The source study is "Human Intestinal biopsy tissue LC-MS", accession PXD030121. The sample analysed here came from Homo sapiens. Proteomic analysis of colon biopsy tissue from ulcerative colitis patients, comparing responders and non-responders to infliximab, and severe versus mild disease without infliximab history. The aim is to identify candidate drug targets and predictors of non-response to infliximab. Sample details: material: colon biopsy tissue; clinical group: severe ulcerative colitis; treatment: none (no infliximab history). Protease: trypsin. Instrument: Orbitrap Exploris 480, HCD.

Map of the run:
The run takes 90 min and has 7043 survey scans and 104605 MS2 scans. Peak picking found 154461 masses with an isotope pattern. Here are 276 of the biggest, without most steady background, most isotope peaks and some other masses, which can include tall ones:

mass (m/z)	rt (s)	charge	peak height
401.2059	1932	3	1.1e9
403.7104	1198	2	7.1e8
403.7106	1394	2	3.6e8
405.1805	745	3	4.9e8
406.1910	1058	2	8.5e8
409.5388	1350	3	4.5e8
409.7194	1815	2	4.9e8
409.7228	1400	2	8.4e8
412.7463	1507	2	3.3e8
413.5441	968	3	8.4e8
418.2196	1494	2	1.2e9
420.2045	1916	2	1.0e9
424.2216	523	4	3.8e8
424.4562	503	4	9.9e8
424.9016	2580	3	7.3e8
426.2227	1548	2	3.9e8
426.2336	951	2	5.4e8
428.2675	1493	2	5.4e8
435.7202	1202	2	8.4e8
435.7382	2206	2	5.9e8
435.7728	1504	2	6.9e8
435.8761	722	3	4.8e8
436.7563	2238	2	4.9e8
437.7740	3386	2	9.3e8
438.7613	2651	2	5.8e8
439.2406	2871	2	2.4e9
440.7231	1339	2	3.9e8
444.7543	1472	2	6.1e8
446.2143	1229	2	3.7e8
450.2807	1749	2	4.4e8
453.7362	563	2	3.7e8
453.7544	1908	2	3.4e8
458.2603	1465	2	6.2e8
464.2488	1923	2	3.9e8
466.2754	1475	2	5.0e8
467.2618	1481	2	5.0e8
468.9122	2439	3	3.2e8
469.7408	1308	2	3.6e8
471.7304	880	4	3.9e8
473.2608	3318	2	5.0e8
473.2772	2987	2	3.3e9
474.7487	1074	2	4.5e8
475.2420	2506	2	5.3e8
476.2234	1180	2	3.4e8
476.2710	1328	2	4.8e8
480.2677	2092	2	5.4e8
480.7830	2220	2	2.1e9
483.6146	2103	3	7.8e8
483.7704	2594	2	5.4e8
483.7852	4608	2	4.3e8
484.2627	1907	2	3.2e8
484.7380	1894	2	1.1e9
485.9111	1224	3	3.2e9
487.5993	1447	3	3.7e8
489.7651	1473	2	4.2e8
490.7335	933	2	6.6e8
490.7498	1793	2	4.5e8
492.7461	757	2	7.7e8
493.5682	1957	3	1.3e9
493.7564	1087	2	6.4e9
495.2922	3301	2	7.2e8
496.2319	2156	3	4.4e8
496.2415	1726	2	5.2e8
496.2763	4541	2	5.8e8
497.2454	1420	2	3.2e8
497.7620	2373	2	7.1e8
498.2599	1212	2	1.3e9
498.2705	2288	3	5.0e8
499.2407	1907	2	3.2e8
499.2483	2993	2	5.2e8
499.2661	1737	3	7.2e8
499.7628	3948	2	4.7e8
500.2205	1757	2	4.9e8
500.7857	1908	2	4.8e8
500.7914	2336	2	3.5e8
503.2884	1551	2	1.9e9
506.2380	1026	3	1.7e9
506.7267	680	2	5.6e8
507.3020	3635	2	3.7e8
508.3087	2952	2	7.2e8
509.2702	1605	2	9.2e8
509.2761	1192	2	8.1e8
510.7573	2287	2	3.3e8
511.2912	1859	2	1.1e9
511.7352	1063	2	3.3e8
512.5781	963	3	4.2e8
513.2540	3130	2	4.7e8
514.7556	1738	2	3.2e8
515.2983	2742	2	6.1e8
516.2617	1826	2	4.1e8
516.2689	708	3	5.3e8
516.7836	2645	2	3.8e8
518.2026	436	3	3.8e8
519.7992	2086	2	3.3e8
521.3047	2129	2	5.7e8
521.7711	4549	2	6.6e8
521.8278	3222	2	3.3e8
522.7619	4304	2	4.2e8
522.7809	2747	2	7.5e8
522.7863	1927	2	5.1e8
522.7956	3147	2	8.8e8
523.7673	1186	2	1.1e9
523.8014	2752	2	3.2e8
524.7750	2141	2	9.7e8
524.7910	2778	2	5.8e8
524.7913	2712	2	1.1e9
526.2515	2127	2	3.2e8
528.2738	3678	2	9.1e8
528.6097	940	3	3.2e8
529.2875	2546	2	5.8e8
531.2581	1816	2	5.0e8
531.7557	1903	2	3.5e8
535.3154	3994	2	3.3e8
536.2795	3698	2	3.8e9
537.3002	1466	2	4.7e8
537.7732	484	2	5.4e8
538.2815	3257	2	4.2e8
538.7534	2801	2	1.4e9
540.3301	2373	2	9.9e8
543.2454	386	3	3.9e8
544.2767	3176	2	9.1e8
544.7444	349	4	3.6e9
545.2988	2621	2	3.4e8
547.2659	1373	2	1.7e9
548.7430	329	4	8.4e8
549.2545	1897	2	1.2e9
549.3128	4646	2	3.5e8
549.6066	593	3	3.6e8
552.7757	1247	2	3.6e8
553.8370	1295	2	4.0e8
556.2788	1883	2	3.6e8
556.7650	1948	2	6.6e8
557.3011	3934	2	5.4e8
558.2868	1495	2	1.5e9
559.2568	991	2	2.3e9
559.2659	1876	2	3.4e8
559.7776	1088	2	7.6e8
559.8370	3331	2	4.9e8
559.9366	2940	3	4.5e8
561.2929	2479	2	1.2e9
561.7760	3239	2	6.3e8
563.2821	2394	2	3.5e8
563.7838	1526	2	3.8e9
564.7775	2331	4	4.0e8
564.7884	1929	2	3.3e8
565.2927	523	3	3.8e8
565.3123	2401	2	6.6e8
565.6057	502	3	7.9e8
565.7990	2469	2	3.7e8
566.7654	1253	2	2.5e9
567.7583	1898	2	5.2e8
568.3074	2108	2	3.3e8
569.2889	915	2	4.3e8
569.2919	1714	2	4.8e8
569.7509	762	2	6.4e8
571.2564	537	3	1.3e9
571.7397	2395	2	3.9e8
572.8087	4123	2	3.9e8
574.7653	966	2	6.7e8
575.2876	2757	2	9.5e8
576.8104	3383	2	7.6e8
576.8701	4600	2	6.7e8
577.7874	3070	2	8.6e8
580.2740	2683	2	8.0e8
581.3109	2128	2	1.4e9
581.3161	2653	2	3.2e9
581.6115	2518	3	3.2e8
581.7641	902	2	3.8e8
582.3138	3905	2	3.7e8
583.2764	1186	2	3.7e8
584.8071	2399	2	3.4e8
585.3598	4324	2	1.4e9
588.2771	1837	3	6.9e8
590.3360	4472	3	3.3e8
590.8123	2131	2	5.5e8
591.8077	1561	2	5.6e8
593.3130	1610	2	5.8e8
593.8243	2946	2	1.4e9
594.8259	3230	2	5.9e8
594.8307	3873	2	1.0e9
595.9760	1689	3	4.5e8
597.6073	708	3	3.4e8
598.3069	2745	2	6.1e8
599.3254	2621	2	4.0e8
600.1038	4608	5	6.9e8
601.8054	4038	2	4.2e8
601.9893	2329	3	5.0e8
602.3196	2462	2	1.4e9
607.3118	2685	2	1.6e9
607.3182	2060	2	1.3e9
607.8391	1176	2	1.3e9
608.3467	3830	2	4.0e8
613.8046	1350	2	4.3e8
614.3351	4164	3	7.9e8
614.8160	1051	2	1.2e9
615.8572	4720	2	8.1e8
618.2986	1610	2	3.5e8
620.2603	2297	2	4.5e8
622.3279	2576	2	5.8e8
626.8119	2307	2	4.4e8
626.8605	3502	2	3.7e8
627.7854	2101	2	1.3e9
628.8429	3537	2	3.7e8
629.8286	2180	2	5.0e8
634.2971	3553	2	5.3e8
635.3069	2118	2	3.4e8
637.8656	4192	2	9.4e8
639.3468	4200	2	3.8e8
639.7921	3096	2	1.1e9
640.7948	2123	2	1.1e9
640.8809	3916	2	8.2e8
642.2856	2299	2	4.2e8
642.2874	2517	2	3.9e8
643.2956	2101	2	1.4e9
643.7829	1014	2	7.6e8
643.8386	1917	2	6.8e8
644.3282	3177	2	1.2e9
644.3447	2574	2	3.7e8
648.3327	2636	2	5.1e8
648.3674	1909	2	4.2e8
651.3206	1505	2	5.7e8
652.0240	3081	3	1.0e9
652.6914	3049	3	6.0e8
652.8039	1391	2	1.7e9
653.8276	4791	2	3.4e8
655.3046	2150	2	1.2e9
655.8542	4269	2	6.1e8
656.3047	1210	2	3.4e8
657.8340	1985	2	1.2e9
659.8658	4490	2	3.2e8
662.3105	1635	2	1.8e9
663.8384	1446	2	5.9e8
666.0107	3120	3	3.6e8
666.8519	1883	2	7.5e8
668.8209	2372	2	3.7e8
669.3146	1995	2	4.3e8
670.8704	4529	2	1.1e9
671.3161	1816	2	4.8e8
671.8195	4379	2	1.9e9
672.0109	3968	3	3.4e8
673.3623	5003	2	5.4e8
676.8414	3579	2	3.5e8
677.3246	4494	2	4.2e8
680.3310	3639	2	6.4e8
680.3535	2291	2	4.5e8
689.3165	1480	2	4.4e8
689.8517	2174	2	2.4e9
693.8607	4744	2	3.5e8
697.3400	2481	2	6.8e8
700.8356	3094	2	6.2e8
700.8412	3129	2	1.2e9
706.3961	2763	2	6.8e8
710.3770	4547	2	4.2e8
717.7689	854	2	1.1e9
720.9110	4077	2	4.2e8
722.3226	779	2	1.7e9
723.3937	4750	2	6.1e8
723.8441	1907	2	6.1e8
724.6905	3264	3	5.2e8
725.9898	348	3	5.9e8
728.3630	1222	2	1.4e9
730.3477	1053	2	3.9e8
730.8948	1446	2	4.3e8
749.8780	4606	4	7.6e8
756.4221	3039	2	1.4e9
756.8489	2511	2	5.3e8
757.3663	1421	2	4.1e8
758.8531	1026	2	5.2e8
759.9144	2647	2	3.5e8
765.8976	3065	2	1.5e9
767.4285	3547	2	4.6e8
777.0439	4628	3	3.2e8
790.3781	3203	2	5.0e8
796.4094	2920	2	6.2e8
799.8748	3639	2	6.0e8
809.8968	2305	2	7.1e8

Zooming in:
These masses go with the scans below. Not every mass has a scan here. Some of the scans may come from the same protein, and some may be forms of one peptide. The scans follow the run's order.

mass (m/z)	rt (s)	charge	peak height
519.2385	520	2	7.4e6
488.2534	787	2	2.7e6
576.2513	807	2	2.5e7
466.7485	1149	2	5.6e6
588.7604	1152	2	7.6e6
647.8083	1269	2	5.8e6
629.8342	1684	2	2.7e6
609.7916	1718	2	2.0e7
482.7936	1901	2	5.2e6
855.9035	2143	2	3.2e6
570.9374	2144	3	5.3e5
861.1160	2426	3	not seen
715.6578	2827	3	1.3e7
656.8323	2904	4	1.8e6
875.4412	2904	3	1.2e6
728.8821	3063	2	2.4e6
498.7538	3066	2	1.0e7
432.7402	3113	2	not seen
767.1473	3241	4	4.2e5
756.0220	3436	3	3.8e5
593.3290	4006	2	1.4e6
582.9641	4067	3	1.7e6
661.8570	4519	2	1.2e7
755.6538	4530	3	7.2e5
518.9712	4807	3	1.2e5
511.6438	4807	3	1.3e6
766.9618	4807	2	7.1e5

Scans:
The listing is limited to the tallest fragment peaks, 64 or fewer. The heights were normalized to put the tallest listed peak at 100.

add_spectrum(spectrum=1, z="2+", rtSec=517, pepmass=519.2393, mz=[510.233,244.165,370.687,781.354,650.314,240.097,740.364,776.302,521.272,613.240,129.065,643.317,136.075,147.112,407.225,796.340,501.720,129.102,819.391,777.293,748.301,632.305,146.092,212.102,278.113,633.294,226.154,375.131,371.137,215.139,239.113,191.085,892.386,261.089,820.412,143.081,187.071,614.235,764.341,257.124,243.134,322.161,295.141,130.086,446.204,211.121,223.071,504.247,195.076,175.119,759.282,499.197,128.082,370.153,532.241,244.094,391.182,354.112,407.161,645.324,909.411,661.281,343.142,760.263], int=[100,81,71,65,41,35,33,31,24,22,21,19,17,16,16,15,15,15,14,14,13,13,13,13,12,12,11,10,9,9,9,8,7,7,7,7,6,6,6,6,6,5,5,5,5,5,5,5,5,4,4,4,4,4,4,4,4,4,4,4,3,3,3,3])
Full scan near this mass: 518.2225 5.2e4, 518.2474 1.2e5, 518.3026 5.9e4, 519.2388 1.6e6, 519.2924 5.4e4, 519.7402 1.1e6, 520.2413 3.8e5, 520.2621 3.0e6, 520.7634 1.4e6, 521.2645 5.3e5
Ion assignments:
precursor-H2O^2	510.233
y2	244.165
y6	781.354
y5	650.314
b2-NH3	240.097
b6-H2O	776.302
y4	521.272
b5-H2O	613.240
Y immonium	136.075
y1	147.112
y3	407.225
y1-H2O	129.102
y5-H2O	632.305
NY internal	278.113
y2-H2O	226.154
MEN internal	375.131
b3-NH3	371.137
b2-H2O	239.113
y7-NH3	892.386
ME internal	261.089
b2	257.124
y1-NH3	130.086
y7-H2O^2	446.204
y4-NH3	504.247
b4-H2O	499.197
b3-H2O	370.153
EN internal	244.094
y6^2	391.182
y7	909.411
Putative peptide: QQMENYPK
Confidence: 0.99

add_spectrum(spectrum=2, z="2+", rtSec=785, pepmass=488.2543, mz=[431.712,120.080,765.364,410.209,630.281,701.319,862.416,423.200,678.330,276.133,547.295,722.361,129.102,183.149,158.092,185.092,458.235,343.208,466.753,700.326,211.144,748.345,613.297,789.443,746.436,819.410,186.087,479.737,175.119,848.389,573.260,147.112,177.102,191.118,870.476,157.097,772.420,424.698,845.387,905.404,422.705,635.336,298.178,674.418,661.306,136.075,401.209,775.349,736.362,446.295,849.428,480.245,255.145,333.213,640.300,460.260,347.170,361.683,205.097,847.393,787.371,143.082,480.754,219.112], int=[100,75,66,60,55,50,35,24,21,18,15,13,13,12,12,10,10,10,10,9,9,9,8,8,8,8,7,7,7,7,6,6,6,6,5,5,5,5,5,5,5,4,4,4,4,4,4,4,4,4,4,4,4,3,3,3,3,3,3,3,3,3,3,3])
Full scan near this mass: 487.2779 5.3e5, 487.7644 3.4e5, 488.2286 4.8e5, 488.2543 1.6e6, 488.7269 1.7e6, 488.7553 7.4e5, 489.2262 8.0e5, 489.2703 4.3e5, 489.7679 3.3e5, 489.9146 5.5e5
Ion assignments:
y7^2	431.712
y6	765.364
y7	862.416
y7-NH3^2	423.200
y5	678.330
y4	547.295
a2	183.149
y1-NH3	158.092
PS internal	185.092
b2	211.144
y6-NH3	748.345
precursor-NH3^2	479.737
y1	175.119
PS-CO internal	157.097
y7-NH3	845.387
y7-H2O^2	422.705
b3	298.178
y5-NH3	661.306
y3	460.260
Putative peptide: IPSMSK[+43.0058]NR
Confidence: 0.85

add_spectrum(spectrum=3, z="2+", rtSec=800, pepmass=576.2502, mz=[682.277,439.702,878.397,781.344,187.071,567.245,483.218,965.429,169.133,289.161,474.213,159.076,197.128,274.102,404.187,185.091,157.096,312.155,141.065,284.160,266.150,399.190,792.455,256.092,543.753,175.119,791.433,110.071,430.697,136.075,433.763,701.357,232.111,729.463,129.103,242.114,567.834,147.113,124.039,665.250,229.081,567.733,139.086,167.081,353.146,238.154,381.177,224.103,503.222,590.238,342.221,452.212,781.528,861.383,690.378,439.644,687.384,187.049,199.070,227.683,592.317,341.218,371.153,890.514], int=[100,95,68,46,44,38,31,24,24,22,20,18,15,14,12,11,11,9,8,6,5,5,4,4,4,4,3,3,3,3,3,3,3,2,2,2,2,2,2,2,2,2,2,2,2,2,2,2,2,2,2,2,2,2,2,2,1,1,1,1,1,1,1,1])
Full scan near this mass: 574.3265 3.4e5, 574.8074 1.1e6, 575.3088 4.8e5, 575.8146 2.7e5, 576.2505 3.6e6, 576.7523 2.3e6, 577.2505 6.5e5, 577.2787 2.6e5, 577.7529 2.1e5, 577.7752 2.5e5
Ion assignments:
y6	682.277
y8^2	439.702
y8	878.397
y7	781.344
b2	187.071
y5	567.245
y9^2	483.218
y9	965.429
PV-CO internal	169.133
y3	289.161
y9-H2O^2	474.213
a2	159.076
PV internal	197.128
b3	274.102
y4	404.187
SP internal	185.091
SP-CO internal	157.096
PVD internal	312.155
SPV internal	284.160
SPV-H2O internal	266.150
b3-H2O	256.092
y1	175.119
y8-H2O^2	430.697
Y immonium	136.075
y6-NH3	665.250
precursor-NH3^2	567.733
SP-H2O internal	167.081
b4-H2O	353.146
b5-H2O	452.212
b4	371.153
Putative peptide: GESPVDYDGGR
Confidence: 0.99

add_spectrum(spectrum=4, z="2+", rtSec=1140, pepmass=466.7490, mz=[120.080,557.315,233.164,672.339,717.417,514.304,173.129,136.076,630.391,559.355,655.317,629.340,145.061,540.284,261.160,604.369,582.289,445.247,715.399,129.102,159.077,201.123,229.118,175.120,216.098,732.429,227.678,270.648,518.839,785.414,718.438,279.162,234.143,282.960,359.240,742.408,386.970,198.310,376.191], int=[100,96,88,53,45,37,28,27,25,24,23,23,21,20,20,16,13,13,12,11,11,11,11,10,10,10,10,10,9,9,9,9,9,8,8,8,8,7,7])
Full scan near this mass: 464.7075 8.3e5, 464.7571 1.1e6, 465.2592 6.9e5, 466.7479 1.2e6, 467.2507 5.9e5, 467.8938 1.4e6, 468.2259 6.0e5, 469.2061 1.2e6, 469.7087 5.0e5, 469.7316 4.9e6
Ion assignments:
F immonium	120.080
y4	557.315
a2	233.164
y5	672.339
y5-NH3	655.317
y4-NH3	540.284
b2	261.160
LD-CO internal	201.123
LD internal	229.118
y1	175.120
y4-NH3^2	270.648
y4^2	279.162
b3	376.191
Putative peptide: FLDPK[+43.0058]NR
Confidence: 0.85

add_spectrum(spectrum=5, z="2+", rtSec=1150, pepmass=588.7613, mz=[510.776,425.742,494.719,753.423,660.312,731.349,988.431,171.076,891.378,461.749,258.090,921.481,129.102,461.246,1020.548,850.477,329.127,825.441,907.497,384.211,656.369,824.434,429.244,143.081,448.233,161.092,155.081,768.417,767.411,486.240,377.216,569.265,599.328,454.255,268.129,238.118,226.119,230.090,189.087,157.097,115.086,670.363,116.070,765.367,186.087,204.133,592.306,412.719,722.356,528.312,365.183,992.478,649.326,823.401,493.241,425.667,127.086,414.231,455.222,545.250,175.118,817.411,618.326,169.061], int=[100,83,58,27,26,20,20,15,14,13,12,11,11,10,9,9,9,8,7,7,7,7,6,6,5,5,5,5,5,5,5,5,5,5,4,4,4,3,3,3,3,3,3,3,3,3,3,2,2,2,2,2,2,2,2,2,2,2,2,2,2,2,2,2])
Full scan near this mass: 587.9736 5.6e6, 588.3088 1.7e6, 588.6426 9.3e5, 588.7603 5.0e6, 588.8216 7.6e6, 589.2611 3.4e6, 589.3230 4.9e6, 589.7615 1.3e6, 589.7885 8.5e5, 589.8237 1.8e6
Ion assignments:
y8^2	494.719
y5	660.312
y6	731.349
y8	988.431
b2-H2O	171.076
y7	891.378
PC[+57.0215]A internal	329.127
y3	448.233
a2	161.092
b3-H2O	268.129
b2	189.087
y4-H2O	545.250
y1	175.118
Putative peptide: STPC[+57.0215]APDLC[+57.0215]R
Confidence: 0.99

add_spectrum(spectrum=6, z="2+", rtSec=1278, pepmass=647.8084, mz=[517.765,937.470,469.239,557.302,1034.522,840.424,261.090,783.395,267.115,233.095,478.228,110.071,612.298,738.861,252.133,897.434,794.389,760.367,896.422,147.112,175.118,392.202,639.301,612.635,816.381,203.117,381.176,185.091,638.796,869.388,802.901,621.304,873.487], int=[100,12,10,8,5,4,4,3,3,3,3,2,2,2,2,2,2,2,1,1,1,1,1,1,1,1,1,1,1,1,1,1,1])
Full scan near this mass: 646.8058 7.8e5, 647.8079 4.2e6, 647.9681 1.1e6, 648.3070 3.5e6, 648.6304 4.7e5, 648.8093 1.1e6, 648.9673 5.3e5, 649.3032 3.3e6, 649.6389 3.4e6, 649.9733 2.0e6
Ion assignments:
y10^2	517.765
y9	937.470
y9^2	469.239
y5	557.302
y10	1034.522
y8	840.424
b2	261.090
y7	783.395
a2	233.095
PPGPE internal	478.228
PPG internal	252.133
y1	175.118
y7^2	392.202
precursor-H2O^2 13C	639.301
PGPE internal	381.176
precursor-H2O^2	638.796
Putative peptide: EMPPGPEPPTSR
Confidence: 0.99

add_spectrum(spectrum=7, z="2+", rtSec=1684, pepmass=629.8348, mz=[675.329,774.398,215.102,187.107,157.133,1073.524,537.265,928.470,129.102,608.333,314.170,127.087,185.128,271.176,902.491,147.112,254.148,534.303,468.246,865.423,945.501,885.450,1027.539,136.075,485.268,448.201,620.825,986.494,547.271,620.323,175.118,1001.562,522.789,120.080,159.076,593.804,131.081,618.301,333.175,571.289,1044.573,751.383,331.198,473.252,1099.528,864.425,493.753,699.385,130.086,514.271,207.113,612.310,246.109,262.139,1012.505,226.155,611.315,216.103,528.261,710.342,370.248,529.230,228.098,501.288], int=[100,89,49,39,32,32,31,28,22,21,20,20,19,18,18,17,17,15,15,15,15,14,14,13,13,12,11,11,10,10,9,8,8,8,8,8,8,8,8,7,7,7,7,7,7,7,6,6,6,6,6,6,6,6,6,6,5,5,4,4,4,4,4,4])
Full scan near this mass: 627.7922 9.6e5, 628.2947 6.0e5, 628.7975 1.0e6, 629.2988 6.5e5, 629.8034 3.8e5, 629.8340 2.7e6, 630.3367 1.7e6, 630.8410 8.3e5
Ion assignments:
y7	675.329
y8	774.398
b2	215.102
a2	187.107
y9-NH3	928.470
y1-H2O	129.102
b3	314.170
VK[+43.0058] internal	271.176
y1	147.112
b4-NH3	468.246
y9	945.501
y10-NH3	1027.539
b4	485.268
y4	448.201
precursor-H2O^2	620.825
y5	547.271
y10^2	522.789
y6	618.301
y3	333.175
y10	1044.573
y9^2	473.252
y1-NH3	130.086
y10-NH3^2	514.271
y2	262.139
b2 13C	216.103
Putative peptide: DVVK[+43.0058]VGAVDADK
Confidence: 0.90

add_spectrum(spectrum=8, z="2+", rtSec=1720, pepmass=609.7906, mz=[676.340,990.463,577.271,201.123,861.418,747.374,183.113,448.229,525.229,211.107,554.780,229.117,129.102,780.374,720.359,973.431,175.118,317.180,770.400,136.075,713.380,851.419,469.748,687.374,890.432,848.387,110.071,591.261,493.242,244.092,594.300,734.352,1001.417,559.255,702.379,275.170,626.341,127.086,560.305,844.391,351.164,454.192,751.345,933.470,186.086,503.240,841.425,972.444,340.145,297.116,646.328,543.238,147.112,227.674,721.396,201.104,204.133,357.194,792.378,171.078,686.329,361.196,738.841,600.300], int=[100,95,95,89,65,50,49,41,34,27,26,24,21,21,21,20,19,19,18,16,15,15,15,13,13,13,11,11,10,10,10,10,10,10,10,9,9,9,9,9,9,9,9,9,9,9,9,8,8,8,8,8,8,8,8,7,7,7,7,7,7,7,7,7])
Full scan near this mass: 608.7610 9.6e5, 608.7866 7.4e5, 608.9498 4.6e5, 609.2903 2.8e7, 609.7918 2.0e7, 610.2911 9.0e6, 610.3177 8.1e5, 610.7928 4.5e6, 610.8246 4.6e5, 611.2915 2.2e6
Ion assignments:
y5	676.340
y8	990.463
y4	577.271
a2	201.123
y7	861.418
y6	747.374
y3	448.229
b5-H2O	525.229
b2-H2O	211.107
b2	229.117
y8-NH3	973.431
y1	175.118
EN internal	244.092
y4-H2O	559.255
y7-NH3	844.391
b4-H2O	454.192
NA internal	186.086
y8-H2O	972.444
b3-H2O	340.145
b5	543.238
y2	361.196
Putative peptide: EVENAVESWR
Confidence: 0.99

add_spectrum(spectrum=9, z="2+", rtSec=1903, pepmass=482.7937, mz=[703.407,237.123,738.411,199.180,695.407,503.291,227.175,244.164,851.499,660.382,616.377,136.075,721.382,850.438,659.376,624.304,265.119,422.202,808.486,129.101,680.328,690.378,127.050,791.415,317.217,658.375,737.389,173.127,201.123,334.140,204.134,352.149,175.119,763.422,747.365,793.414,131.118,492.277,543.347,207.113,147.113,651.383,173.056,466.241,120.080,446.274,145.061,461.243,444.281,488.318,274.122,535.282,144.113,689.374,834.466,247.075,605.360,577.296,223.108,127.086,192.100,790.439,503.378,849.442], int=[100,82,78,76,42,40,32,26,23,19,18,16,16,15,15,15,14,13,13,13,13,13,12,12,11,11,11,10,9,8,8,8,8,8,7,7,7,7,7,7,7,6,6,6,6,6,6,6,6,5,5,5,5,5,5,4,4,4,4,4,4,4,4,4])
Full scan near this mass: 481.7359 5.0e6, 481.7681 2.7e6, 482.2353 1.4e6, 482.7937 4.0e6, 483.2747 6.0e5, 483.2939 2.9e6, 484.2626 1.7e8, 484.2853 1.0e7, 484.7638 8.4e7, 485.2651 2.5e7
Ion assignments:
y6	738.411
a2	199.180
b2	227.175
y7	851.499
Y immonium	136.075
y6-NH3	721.382
SYK[+43.0058] internal	422.202
y1-H2O	129.101
y3	317.217
y2	204.134
y1	147.113
y5	651.383
y4	488.318
LSYK[+43.0058] internal	535.282
y7-NH3	834.466
Putative peptide: ILSYK[+43.0058]IGK
Confidence: 0.90

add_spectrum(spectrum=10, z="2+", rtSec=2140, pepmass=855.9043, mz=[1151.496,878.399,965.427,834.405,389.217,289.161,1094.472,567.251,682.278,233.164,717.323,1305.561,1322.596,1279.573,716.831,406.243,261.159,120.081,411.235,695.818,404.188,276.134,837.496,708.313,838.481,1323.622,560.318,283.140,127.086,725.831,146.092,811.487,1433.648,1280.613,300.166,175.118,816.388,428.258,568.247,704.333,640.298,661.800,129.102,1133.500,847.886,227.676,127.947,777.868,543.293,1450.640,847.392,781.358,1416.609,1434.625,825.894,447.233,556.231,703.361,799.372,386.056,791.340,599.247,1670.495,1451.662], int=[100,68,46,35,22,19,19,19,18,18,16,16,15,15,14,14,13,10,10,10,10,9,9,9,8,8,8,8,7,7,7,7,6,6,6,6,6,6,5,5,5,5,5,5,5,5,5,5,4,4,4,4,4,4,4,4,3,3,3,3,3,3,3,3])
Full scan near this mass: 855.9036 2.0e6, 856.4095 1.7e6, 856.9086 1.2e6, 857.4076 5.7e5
Relative to scan 3, this peptide measures about 559.31 Da heavier. Recurring here: that scan's y1, y3, y4, y5, y6, y8 and y9.
Ion assignments:
y11	1151.496
y8	878.399
y9	965.427
b3	389.217
y3	289.161
y10	1094.472
y5	567.251
y6	682.278
a2	233.164
y13-NH3^2	717.323
y12-NH3	1305.561
y12	1322.596
y13-H2O^2	716.831
b2	261.159
F immonium	120.081
y4	404.188
FQ internal	276.134
b4	560.318
y13^2	725.831
QK[+43.0058] internal	300.166
y1	175.118
b7-NH3	816.388
y12^2	661.800
precursor-NH3^2 13C	847.886
b4-NH3	543.293
precursor-NH3^2	847.392
FQK[+43.0058] internal	447.233
y14^2	799.372
Putative peptide: IFQK[+43.0058]GESPVDYDGGR
Confidence: 0.90

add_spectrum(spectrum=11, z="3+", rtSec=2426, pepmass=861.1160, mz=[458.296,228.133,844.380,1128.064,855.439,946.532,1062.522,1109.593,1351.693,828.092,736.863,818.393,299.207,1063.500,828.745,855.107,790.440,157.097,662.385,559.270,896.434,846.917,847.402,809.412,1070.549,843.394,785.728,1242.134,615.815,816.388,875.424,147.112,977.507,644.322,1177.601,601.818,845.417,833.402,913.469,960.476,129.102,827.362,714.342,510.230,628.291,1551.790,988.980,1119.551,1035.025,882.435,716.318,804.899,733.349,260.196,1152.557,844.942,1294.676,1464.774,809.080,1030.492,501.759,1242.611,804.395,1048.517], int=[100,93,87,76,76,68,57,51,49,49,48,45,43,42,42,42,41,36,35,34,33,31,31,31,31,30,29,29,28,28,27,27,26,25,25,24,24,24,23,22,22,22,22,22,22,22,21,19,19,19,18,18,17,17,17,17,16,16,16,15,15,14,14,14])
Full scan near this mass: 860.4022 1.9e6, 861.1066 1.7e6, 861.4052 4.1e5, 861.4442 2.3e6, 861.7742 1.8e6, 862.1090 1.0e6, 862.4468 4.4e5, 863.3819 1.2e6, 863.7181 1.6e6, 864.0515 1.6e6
Ion assignments:
y4	458.296
b3	228.133
y21^2	1128.064
precursor-NH3^3	855.439
y9	946.532
b21^2	1062.522
y10	1109.593
y13	1351.693
b15^2	736.863
b16^2	818.393
precursor-H2O^3	855.107
y7	790.440
b2	157.097
y6	662.385
b11^2	559.270
b18^2	896.434
b17^2	846.917
y23^3 13C	809.412
y20^2	1070.549
b12^2	615.815
b9-H2O	875.424
y1	147.112
y18^2	977.507
b13^2	644.322
y22^2	1177.601
y17^2	913.469
b19^2	960.476
a2	129.102
b7	628.291
y15	1551.790
b20^2	988.980
y21-NH3^2	1119.551
y19^2	1035.025
y2	260.196
b23-H2O^2	1152.557
y16^2	844.942
y12	1294.676
y14	1464.774
y23^3	809.080
b10	1030.492
Putative peptide: VGAVDADKHHSLGGQYGVQGFPTIK
Confidence: 0.90

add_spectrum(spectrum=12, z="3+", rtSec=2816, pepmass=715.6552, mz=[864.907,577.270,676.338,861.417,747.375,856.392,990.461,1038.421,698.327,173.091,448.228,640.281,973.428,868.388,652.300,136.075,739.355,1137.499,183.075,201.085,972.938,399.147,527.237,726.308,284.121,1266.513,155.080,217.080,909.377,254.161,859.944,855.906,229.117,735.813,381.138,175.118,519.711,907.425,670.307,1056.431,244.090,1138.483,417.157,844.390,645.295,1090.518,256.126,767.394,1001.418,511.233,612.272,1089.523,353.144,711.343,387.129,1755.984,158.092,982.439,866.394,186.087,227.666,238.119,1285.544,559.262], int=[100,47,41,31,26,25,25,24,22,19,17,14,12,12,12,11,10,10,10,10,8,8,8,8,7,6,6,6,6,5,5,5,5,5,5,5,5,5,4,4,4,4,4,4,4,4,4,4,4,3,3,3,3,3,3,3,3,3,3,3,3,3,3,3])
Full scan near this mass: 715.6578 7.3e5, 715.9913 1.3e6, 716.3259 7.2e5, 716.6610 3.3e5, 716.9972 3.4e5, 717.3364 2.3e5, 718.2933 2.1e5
Relative to scan 8, this peptide measures about 926.38 Da heavier. The peaks in common include scan 8's y1, y3, y4, y5, y6, y7 and y8.
Ion assignments:
y14^2	864.907
y4	577.270
y5	676.338
y7	861.417
y6	747.375
y14-NH3^2	856.392
y8	990.461
b9-H2O	1038.421
a2	173.091
y3	448.228
PRPC[+57.0215]E internal	640.281
y8-NH3	973.428
b6-H2O	652.300
PRPC[+57.0215]EV internal	739.355
b10-H2O	1137.499
b2-H2O	183.075
b2	201.085
y16^2	972.938
b4-H2O	399.147
b13-H2O^2	726.308
b3-H2O	284.121
TD internal	217.080
b8-H2O	909.377
PR internal	254.161
y14-H2O^2	855.906
EV internal	229.117
y1	175.118
b9-H2O^2	519.711
b6	670.307
b9	1056.431
EN internal	244.090
b10-NH3	1138.483
b4	417.157
y7-NH3	844.390
y9 13C	1090.518
y9	1089.523
PC[+57.0215]E internal	387.129
y1-NH3	158.092
NA internal	186.087
y4-H2O	559.262
Putative peptide: EATDPRPC[+57.0215]EVENAVESWR
Confidence: 0.99

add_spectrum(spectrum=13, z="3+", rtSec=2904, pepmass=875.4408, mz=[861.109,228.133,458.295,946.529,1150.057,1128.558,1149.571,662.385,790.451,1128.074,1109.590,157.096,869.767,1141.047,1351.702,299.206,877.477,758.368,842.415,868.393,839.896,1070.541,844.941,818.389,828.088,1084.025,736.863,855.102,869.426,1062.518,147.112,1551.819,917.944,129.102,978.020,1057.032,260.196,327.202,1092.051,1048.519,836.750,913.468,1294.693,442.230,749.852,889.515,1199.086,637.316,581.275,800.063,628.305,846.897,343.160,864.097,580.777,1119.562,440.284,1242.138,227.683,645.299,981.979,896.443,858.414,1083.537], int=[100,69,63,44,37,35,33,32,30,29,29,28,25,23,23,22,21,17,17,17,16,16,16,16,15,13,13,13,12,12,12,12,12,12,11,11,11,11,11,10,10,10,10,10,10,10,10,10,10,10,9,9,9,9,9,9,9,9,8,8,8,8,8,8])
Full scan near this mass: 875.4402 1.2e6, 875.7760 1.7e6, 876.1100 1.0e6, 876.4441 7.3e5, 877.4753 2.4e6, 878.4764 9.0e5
Compared with scan 11, this peptide measures about 42.97 Da heavier. Shared peaks include that scan's y7, y9, y10, y12, y13, y15, y16^2 and y17^2. Shifted by that mass, divided by the ion's charge: scan 11's b12^2 to 637.316, b15^2 to 758.368, b16^2 to 839.896, b19^2 to 981.979, b21^2 to 1084.025.
Ion assignments:
b3	228.133
y4	458.295
y9	946.529
y21^2	1149.571
y6	662.385
y7	790.451
y10	1109.590
b2	157.096
precursor-NH3^3	869.767
y21-NH3^2	1141.047
y13	1351.702
a4	299.206
b15^2	758.368
b16^2	839.896
y16^2	844.941
b21^2	1084.025
precursor-H2O^3	869.426
y1	147.112
y15	1551.819
b18^2	917.944
a2	129.102
y2	260.196
b4	327.202
y20^2	1092.051
y17^2	913.468
y12	1294.693
b5	442.230
b15-NH3^2	749.852
y8	889.515
y22^2	1199.086
b12^2	637.316
b11^2 13C	581.275
GAVD internal	343.160
b11^2	580.777
y4-H2O	440.284
b19^2	981.979
y20-NH3^2	1083.537
Putative peptide: VGAVDADK[+43.0058]HHSLGGQYGVQGFPTIK
Confidence: 0.85

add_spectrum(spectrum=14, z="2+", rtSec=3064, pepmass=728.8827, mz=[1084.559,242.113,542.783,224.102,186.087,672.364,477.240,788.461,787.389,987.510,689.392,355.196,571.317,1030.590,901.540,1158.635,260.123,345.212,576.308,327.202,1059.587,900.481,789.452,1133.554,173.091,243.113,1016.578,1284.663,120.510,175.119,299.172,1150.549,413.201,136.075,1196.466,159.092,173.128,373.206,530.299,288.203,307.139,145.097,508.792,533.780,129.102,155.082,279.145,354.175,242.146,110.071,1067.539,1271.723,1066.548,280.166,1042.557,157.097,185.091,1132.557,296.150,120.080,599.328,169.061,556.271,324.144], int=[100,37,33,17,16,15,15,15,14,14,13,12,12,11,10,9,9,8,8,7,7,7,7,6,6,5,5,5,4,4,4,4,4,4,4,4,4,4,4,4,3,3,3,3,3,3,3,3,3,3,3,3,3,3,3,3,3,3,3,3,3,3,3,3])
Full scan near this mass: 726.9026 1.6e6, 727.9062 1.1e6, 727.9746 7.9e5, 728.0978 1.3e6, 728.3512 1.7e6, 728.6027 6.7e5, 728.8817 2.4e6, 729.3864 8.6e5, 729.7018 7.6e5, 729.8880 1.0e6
Ion assignments:
y10	1084.559
b3-H2O	242.113
y10^2	542.783
y6	672.364
y7	787.389
y9	987.510
b4-H2O	355.196
y5	571.317
b3	260.123
a4	345.212
y8	900.481
b2	173.091
y12	1284.663
y1	175.119
PSLD internal	413.201
b4	373.206
y2	288.203
a2	145.097
y10-H2O^2	533.780
b2-H2O	155.082
y10-NH3	1067.539
y10-H2O	1066.548
PS-CO internal	157.097
PS internal	185.091
y11^2	599.328
Putative peptide: ATSLPSLDTPGELR
Confidence: 0.99
Probably co-isolated: GQIQEIVLVGGSTR [z=2] - b2 186.087, b3 299.172, y5 477.240, b5 556.271, y6 576.308, y7 689.392, y8 788.461, y9 901.540, y10 1030.590, y12 1271.723

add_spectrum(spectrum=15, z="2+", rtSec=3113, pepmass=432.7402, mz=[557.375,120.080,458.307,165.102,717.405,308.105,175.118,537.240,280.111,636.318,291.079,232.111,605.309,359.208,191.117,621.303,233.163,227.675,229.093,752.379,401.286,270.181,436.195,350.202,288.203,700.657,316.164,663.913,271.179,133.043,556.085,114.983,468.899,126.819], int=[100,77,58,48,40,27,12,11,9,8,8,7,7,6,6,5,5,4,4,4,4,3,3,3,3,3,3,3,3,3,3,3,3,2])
Ion assignments:
y5	557.375
F immonium	120.080
y4	458.307
y6	717.405
b2	308.105
y1	175.118
a2	280.111
y6^2	359.208
y3	401.286
VGL internal	270.181
y2	288.203
y2-NH3	271.179
C(cam) immonium	133.043
Putative peptide: FC[+57.0215]VGLLR
Confidence: 0.99

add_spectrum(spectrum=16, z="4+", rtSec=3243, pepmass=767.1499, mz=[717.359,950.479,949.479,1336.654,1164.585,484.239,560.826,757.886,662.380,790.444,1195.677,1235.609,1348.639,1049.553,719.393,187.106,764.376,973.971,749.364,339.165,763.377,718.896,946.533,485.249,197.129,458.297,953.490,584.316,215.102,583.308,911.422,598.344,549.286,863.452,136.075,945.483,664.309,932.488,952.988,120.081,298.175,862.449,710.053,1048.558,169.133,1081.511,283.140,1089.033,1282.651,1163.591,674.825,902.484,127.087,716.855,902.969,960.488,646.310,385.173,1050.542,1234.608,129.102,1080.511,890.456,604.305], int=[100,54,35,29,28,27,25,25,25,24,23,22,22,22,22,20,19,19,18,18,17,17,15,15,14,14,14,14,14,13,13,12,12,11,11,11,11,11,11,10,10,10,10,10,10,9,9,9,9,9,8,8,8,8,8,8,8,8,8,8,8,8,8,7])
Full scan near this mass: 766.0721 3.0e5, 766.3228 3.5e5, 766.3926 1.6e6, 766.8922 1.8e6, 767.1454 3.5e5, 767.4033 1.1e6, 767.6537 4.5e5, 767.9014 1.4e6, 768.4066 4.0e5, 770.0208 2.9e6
Ion assignments:
b14^2	757.886
y6	662.380
y7	790.444
a2	187.106
b14-NH3^2	749.364
y9	946.533
y4	458.297
b2	215.102
Y immonium	136.075
F immonium	120.081
b21^2	1089.033
y23^2	1234.608
y1-H2O	129.102
b21-NH3^2	1080.511
Putative peptide: DVVKVGAVDADK[+43.0058]HHSLGGQYGVQGFPTIK
Confidence: 0.20
Close rivals: DVVK[+43.0058]VGAVDADKHHSLGGQYGVQGFPTIK, 0.15

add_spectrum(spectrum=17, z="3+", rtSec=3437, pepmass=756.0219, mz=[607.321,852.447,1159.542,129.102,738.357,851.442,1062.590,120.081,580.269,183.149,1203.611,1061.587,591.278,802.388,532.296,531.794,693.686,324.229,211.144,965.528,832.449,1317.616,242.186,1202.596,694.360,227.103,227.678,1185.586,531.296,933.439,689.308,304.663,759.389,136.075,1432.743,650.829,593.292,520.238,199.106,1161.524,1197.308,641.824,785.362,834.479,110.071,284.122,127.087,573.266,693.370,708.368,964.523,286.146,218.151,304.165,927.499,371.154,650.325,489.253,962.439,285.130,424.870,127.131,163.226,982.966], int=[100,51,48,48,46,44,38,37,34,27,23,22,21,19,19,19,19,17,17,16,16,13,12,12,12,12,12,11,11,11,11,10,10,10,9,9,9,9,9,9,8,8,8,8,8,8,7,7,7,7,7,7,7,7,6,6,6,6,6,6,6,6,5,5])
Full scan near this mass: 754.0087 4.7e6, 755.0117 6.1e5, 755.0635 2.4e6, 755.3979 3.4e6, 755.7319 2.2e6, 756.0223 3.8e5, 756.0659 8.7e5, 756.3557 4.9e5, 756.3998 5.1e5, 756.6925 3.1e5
Ion assignments:
y10	1159.542
y1-H2O	129.102
F immonium	120.081
y10^2	580.269
b7	802.388
y12	1317.616
y8	933.439
b6	689.308
b7-NH3	785.362
b2	286.146
y2	218.151
Putative peptide: NK[+43.0058]MASNIFGTPEENQASWAK
Confidence: 0.35

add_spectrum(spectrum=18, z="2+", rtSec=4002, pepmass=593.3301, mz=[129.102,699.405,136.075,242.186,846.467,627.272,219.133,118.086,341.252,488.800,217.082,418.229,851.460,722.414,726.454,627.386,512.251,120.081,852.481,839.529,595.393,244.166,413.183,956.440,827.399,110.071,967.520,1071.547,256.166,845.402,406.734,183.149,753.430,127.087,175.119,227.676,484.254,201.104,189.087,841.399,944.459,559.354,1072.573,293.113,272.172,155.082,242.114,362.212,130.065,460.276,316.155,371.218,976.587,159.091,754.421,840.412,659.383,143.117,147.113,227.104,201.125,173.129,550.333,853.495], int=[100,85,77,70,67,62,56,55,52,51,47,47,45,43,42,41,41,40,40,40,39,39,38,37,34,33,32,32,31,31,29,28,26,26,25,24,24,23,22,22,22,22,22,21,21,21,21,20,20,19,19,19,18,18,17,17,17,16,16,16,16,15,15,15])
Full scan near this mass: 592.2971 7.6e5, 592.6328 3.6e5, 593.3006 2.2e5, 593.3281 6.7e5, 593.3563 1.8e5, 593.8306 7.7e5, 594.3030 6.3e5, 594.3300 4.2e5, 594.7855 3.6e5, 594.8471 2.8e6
Ion assignments:
b2	242.186
PEWVD internal	627.272
y2	219.133
y1	118.086
b3	341.252
VPEW internal	512.251
b7	852.481
PEW internal	413.183
y7-H2O	827.399
b8	967.520
y7	845.402
b6	753.430
y8	944.459
y9	1072.573
y3-H2O	316.155
W immonium	159.091
y2-H2O	201.125
b5-NH3	550.333
Putative peptide: LKVPEWVDTV
Confidence: 0.99

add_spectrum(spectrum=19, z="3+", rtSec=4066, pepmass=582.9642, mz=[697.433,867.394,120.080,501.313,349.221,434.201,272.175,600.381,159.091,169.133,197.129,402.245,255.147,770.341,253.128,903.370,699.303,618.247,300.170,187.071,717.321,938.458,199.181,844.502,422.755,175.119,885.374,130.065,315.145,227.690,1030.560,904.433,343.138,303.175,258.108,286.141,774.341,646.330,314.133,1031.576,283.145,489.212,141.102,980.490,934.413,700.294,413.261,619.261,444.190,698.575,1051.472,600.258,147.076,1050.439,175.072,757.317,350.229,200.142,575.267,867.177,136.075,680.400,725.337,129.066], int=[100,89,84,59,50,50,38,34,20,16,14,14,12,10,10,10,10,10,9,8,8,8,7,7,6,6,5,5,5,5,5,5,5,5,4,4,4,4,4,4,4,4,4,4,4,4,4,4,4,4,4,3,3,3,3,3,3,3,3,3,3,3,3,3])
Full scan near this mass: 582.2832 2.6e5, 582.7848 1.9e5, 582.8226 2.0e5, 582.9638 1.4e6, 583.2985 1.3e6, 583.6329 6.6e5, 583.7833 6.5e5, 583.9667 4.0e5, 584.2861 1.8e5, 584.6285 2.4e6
Ion assignments:
y6	697.433
F immonium	120.080
y4	501.313
y6^2	349.221
y5	600.381
W immonium	159.091
PV-CO internal	169.133
PV internal	197.129
y3	402.245
b8	903.370
b6-H2O	699.303
b5	618.247
GE internal	187.071
b6	717.321
y7	844.502
y7^2	422.755
y1	175.119
b8-H2O	885.374
WQ internal	315.145
y9	1030.560
b3-H2O	343.138
y2	303.175
QE internal	258.108
EVG internal	286.141
b7	774.341
b4	489.212
b6-NH3	700.294
WQE internal	444.190
a2	147.076
b9	1050.439
b2	175.072
b7-NH3	757.317
y6-NH3	680.400
Putative peptide: SSWQEVGEFPVVVQR
Confidence: 0.99

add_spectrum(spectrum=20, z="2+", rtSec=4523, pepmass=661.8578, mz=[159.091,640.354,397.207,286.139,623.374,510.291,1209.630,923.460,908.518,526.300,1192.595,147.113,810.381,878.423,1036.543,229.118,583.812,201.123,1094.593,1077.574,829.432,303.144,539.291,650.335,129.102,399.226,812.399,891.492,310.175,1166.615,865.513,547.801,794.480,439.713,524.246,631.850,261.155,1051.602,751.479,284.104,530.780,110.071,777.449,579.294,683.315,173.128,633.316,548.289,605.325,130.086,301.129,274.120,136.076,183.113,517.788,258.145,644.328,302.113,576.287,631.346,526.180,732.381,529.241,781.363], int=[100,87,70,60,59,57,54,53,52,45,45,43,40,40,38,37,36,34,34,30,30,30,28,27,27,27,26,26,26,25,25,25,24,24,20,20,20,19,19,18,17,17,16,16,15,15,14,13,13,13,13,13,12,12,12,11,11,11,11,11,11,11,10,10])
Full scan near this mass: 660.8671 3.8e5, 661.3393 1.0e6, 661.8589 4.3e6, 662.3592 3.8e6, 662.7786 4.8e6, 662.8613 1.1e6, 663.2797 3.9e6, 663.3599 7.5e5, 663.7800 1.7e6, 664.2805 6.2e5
Ion assignments:
W immonium	159.091
y3	397.207
y5	623.374
y4	510.291
y9	1209.630
y7	908.518
y9-NH3	1192.595
y1	147.113
b2	229.118
a2	201.123
y8	1094.593
y8-NH3	1077.574
y8-NH3^2	539.291
y1-H2O	129.102
y7-NH3	891.492
y2	310.175
y8^2	547.801
y6	794.480
y6-NH3	777.449
b5-NH3	683.315
y1-NH3	130.086
WN internal	301.129
DW-CO internal	274.120
Y immonium	136.076
DW internal	302.113
b4	529.241
Putative peptide: IDWNK[+43.0058]ILSYK
Confidence: 0.90

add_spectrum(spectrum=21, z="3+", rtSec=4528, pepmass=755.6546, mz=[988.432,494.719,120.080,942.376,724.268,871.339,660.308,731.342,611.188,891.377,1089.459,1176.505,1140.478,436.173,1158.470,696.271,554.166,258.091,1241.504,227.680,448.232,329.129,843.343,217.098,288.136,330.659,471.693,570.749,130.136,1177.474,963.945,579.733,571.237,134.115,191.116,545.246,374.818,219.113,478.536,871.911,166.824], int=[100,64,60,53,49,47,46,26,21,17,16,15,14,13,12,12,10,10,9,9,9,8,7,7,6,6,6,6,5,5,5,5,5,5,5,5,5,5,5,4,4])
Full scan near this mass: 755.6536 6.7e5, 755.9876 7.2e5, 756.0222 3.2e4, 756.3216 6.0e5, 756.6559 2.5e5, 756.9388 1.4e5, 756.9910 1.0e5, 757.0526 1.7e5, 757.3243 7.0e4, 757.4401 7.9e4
Compared with scan 5, this peptide measures about 1088.43 Da heavier. Recurring here: scan 5's y3, y5, y6, y7, y8 and y8^2.
Ion assignments:
y8	988.432
y8^2	494.719
F immonium	120.080
b9	942.376
b7	724.268
b8	871.339
y5	660.308
y6	731.342
b6	611.188
y7	891.377
b10	1089.459
y10	1176.505
b8^2	436.173
b11-H2O	1158.470
a7	696.271
b5	554.166
PC[+57.0215] internal	258.091
y3	448.232
PC[+57.0215]A internal	329.129
a8	843.343
y5^2	330.659
b9^2	471.693
b11-H2O^2	579.733
FA-CO internal	191.116
y9^2	545.246
FA internal	219.113
Putative peptide: C[+39.9949]HSGEGLFAFSTPC[+57.0215]APDLC[+57.0215]R
Confidence: 0.70

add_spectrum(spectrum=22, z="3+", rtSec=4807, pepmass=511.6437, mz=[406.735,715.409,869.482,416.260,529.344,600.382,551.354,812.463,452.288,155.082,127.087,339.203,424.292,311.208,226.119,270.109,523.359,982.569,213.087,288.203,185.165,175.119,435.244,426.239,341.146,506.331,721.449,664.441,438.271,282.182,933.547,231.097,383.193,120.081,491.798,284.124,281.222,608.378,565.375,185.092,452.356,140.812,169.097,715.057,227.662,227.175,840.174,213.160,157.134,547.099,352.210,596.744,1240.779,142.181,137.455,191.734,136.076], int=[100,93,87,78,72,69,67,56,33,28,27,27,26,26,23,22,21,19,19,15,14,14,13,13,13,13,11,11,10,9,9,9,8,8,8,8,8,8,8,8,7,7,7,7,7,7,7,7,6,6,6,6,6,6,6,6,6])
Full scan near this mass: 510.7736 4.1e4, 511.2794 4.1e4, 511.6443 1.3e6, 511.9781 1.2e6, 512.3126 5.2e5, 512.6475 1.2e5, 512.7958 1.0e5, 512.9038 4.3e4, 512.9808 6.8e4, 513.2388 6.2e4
Ion assignments:
y7^2	406.735
y6	715.409
y8	869.482
y3	416.260
y4	529.344
y5	600.382
b6	551.354
y7	812.463
b5	452.288
b2	155.082
a2	127.087
b4	339.203
a5	424.292
a4	311.208
b3	226.119
GPD internal	270.109
a6	523.359
y9	982.569
PD internal	213.087
y2	288.203
LV-CO internal	185.165
y1	175.119
y8^2	435.244
y8-H2O^2	426.239
GPDA internal	341.146
b7	664.441
PAL internal	282.182
b10	933.547
LGPD internal	383.193
PDA internal	284.124
PD-CO internal	185.092
PA internal	169.097
LL internal	227.175
LV internal	213.160
Putative peptide: GPALLVLGPDAIQLR
Confidence: 0.99

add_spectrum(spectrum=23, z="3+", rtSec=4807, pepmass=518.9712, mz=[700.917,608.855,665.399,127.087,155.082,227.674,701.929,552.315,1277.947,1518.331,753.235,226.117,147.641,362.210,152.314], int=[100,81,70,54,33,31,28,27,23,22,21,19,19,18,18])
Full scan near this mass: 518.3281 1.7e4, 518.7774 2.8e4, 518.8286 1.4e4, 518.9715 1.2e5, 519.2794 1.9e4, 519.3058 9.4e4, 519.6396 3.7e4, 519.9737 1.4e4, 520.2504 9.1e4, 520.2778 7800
Ion assignments:
y13^2	700.917
y11^2	608.855
y12^2	665.399
a2	127.087
b2	155.082
y10^2	552.315
b3	226.117
Putative peptide: GPALLVLGPDAIQLR, carrying a sodium ion in place of a proton (+21.982 Da) at an undetermined site
Confidence: 0.40

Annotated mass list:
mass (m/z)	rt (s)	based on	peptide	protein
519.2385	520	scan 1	QQMENYPK	CD63
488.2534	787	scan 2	IPSMSK[+43.0058]NR	CD63
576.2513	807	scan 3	GESPVDYDGGR	PDIA6
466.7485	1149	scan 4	FLDPK[+43.0058]NR	CAPZA2
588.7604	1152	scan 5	STPC[+57.0215]APDLC[+57.0215]R	DOK3
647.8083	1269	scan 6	EMPPGPEPPTSR	DOK3
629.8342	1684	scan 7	DVVK[+43.0058]VGAVDADK	PDIA6
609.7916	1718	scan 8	EVENAVESWR	CAPZA2
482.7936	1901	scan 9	ILSYK[+43.0058]IGK	CAPZA2 (or a close relative)
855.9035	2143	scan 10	IFQK[+43.0058]GESPVDYDGGR	PDIA6
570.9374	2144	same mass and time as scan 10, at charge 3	IFQK[+43.0058]GESPVDYDGGR	PDIA6
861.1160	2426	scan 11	VGAVDADKHHSLGGQYGVQGFPTIK	PDIA6
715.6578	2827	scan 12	EATDPRPC[+57.0215]EVENAVESWR	CAPZA2
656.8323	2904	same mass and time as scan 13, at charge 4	VGAVDADK[+43.0058]HHSLGGQYGVQGFPTIK	PDIA6
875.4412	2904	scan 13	VGAVDADK[+43.0058]HHSLGGQYGVQGFPTIK	PDIA6
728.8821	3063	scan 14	ATSLPSLDTPGELR	DOK3
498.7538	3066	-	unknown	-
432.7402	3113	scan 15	FC[+57.0215]VGLLR	AGTPBP1
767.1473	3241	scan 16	DVVKVGAVDADK[+43.0058]HHSLGGQYGVQGFPTIK (only a guess)	PDIA6, if the peptide is right
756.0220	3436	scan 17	NK[+43.0058]MASNIFGTPEENQASWAK (only a guess)	JPT1, if the peptide is right
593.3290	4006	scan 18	LKVPEWVDTV	RPS19
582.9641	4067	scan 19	SSWQEVGEFPVVVQR	DOK3
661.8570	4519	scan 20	IDWNK[+43.0058]ILSYK	CAPZA2 (or a close relative)
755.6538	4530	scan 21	C[+39.9949]HSGEGLFAFSTPC[+57.0215]APDLC[+57.0215]R (uncertain)	DOK3, if the peptide is right
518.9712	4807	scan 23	GPALLVLGPDAIQLR + a sodium ion in place of a proton (+21.982 Da) (site open) (only a guess)	DOK3, if the peptide is right
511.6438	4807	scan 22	GPALLVLGPDAIQLR	DOK3
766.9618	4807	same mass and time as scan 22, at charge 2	GPALLVLGPDAIQLR	DOK3

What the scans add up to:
- Scans 1 and 2: 2 peptides of CD63 antigen (CD63, P08962). These scans cover residues 121-128 and 157-164 of its 238 residues.
- Scans 3, 7, 10, 11 and 13: 4 peptides of Protein disulfide-isomerase A6 (PDIA6, Q15084). These scans cover residues 74-102 and 242-256 of its 440 residues. Scan 16 may belong here too.
- Scans 4, 8, 9, 12 and 20: 5 peptides of F-actin-capping protein subunit alpha-2 (CAPZA2, P47755). These scans cover residues 87-93, 104-121 and 269-281 of its 286 residues. 2 of the peptides could also come from a close relative.
- Scans 5, 6, 14, 19 and 22: 5 peptides of Docking protein 3 (DOK3, Q7L591). These scans cover residues 209-223, 234-248, 292-301 and 328-353 of its 496 residues. Scans 21 and 23 may belong here too.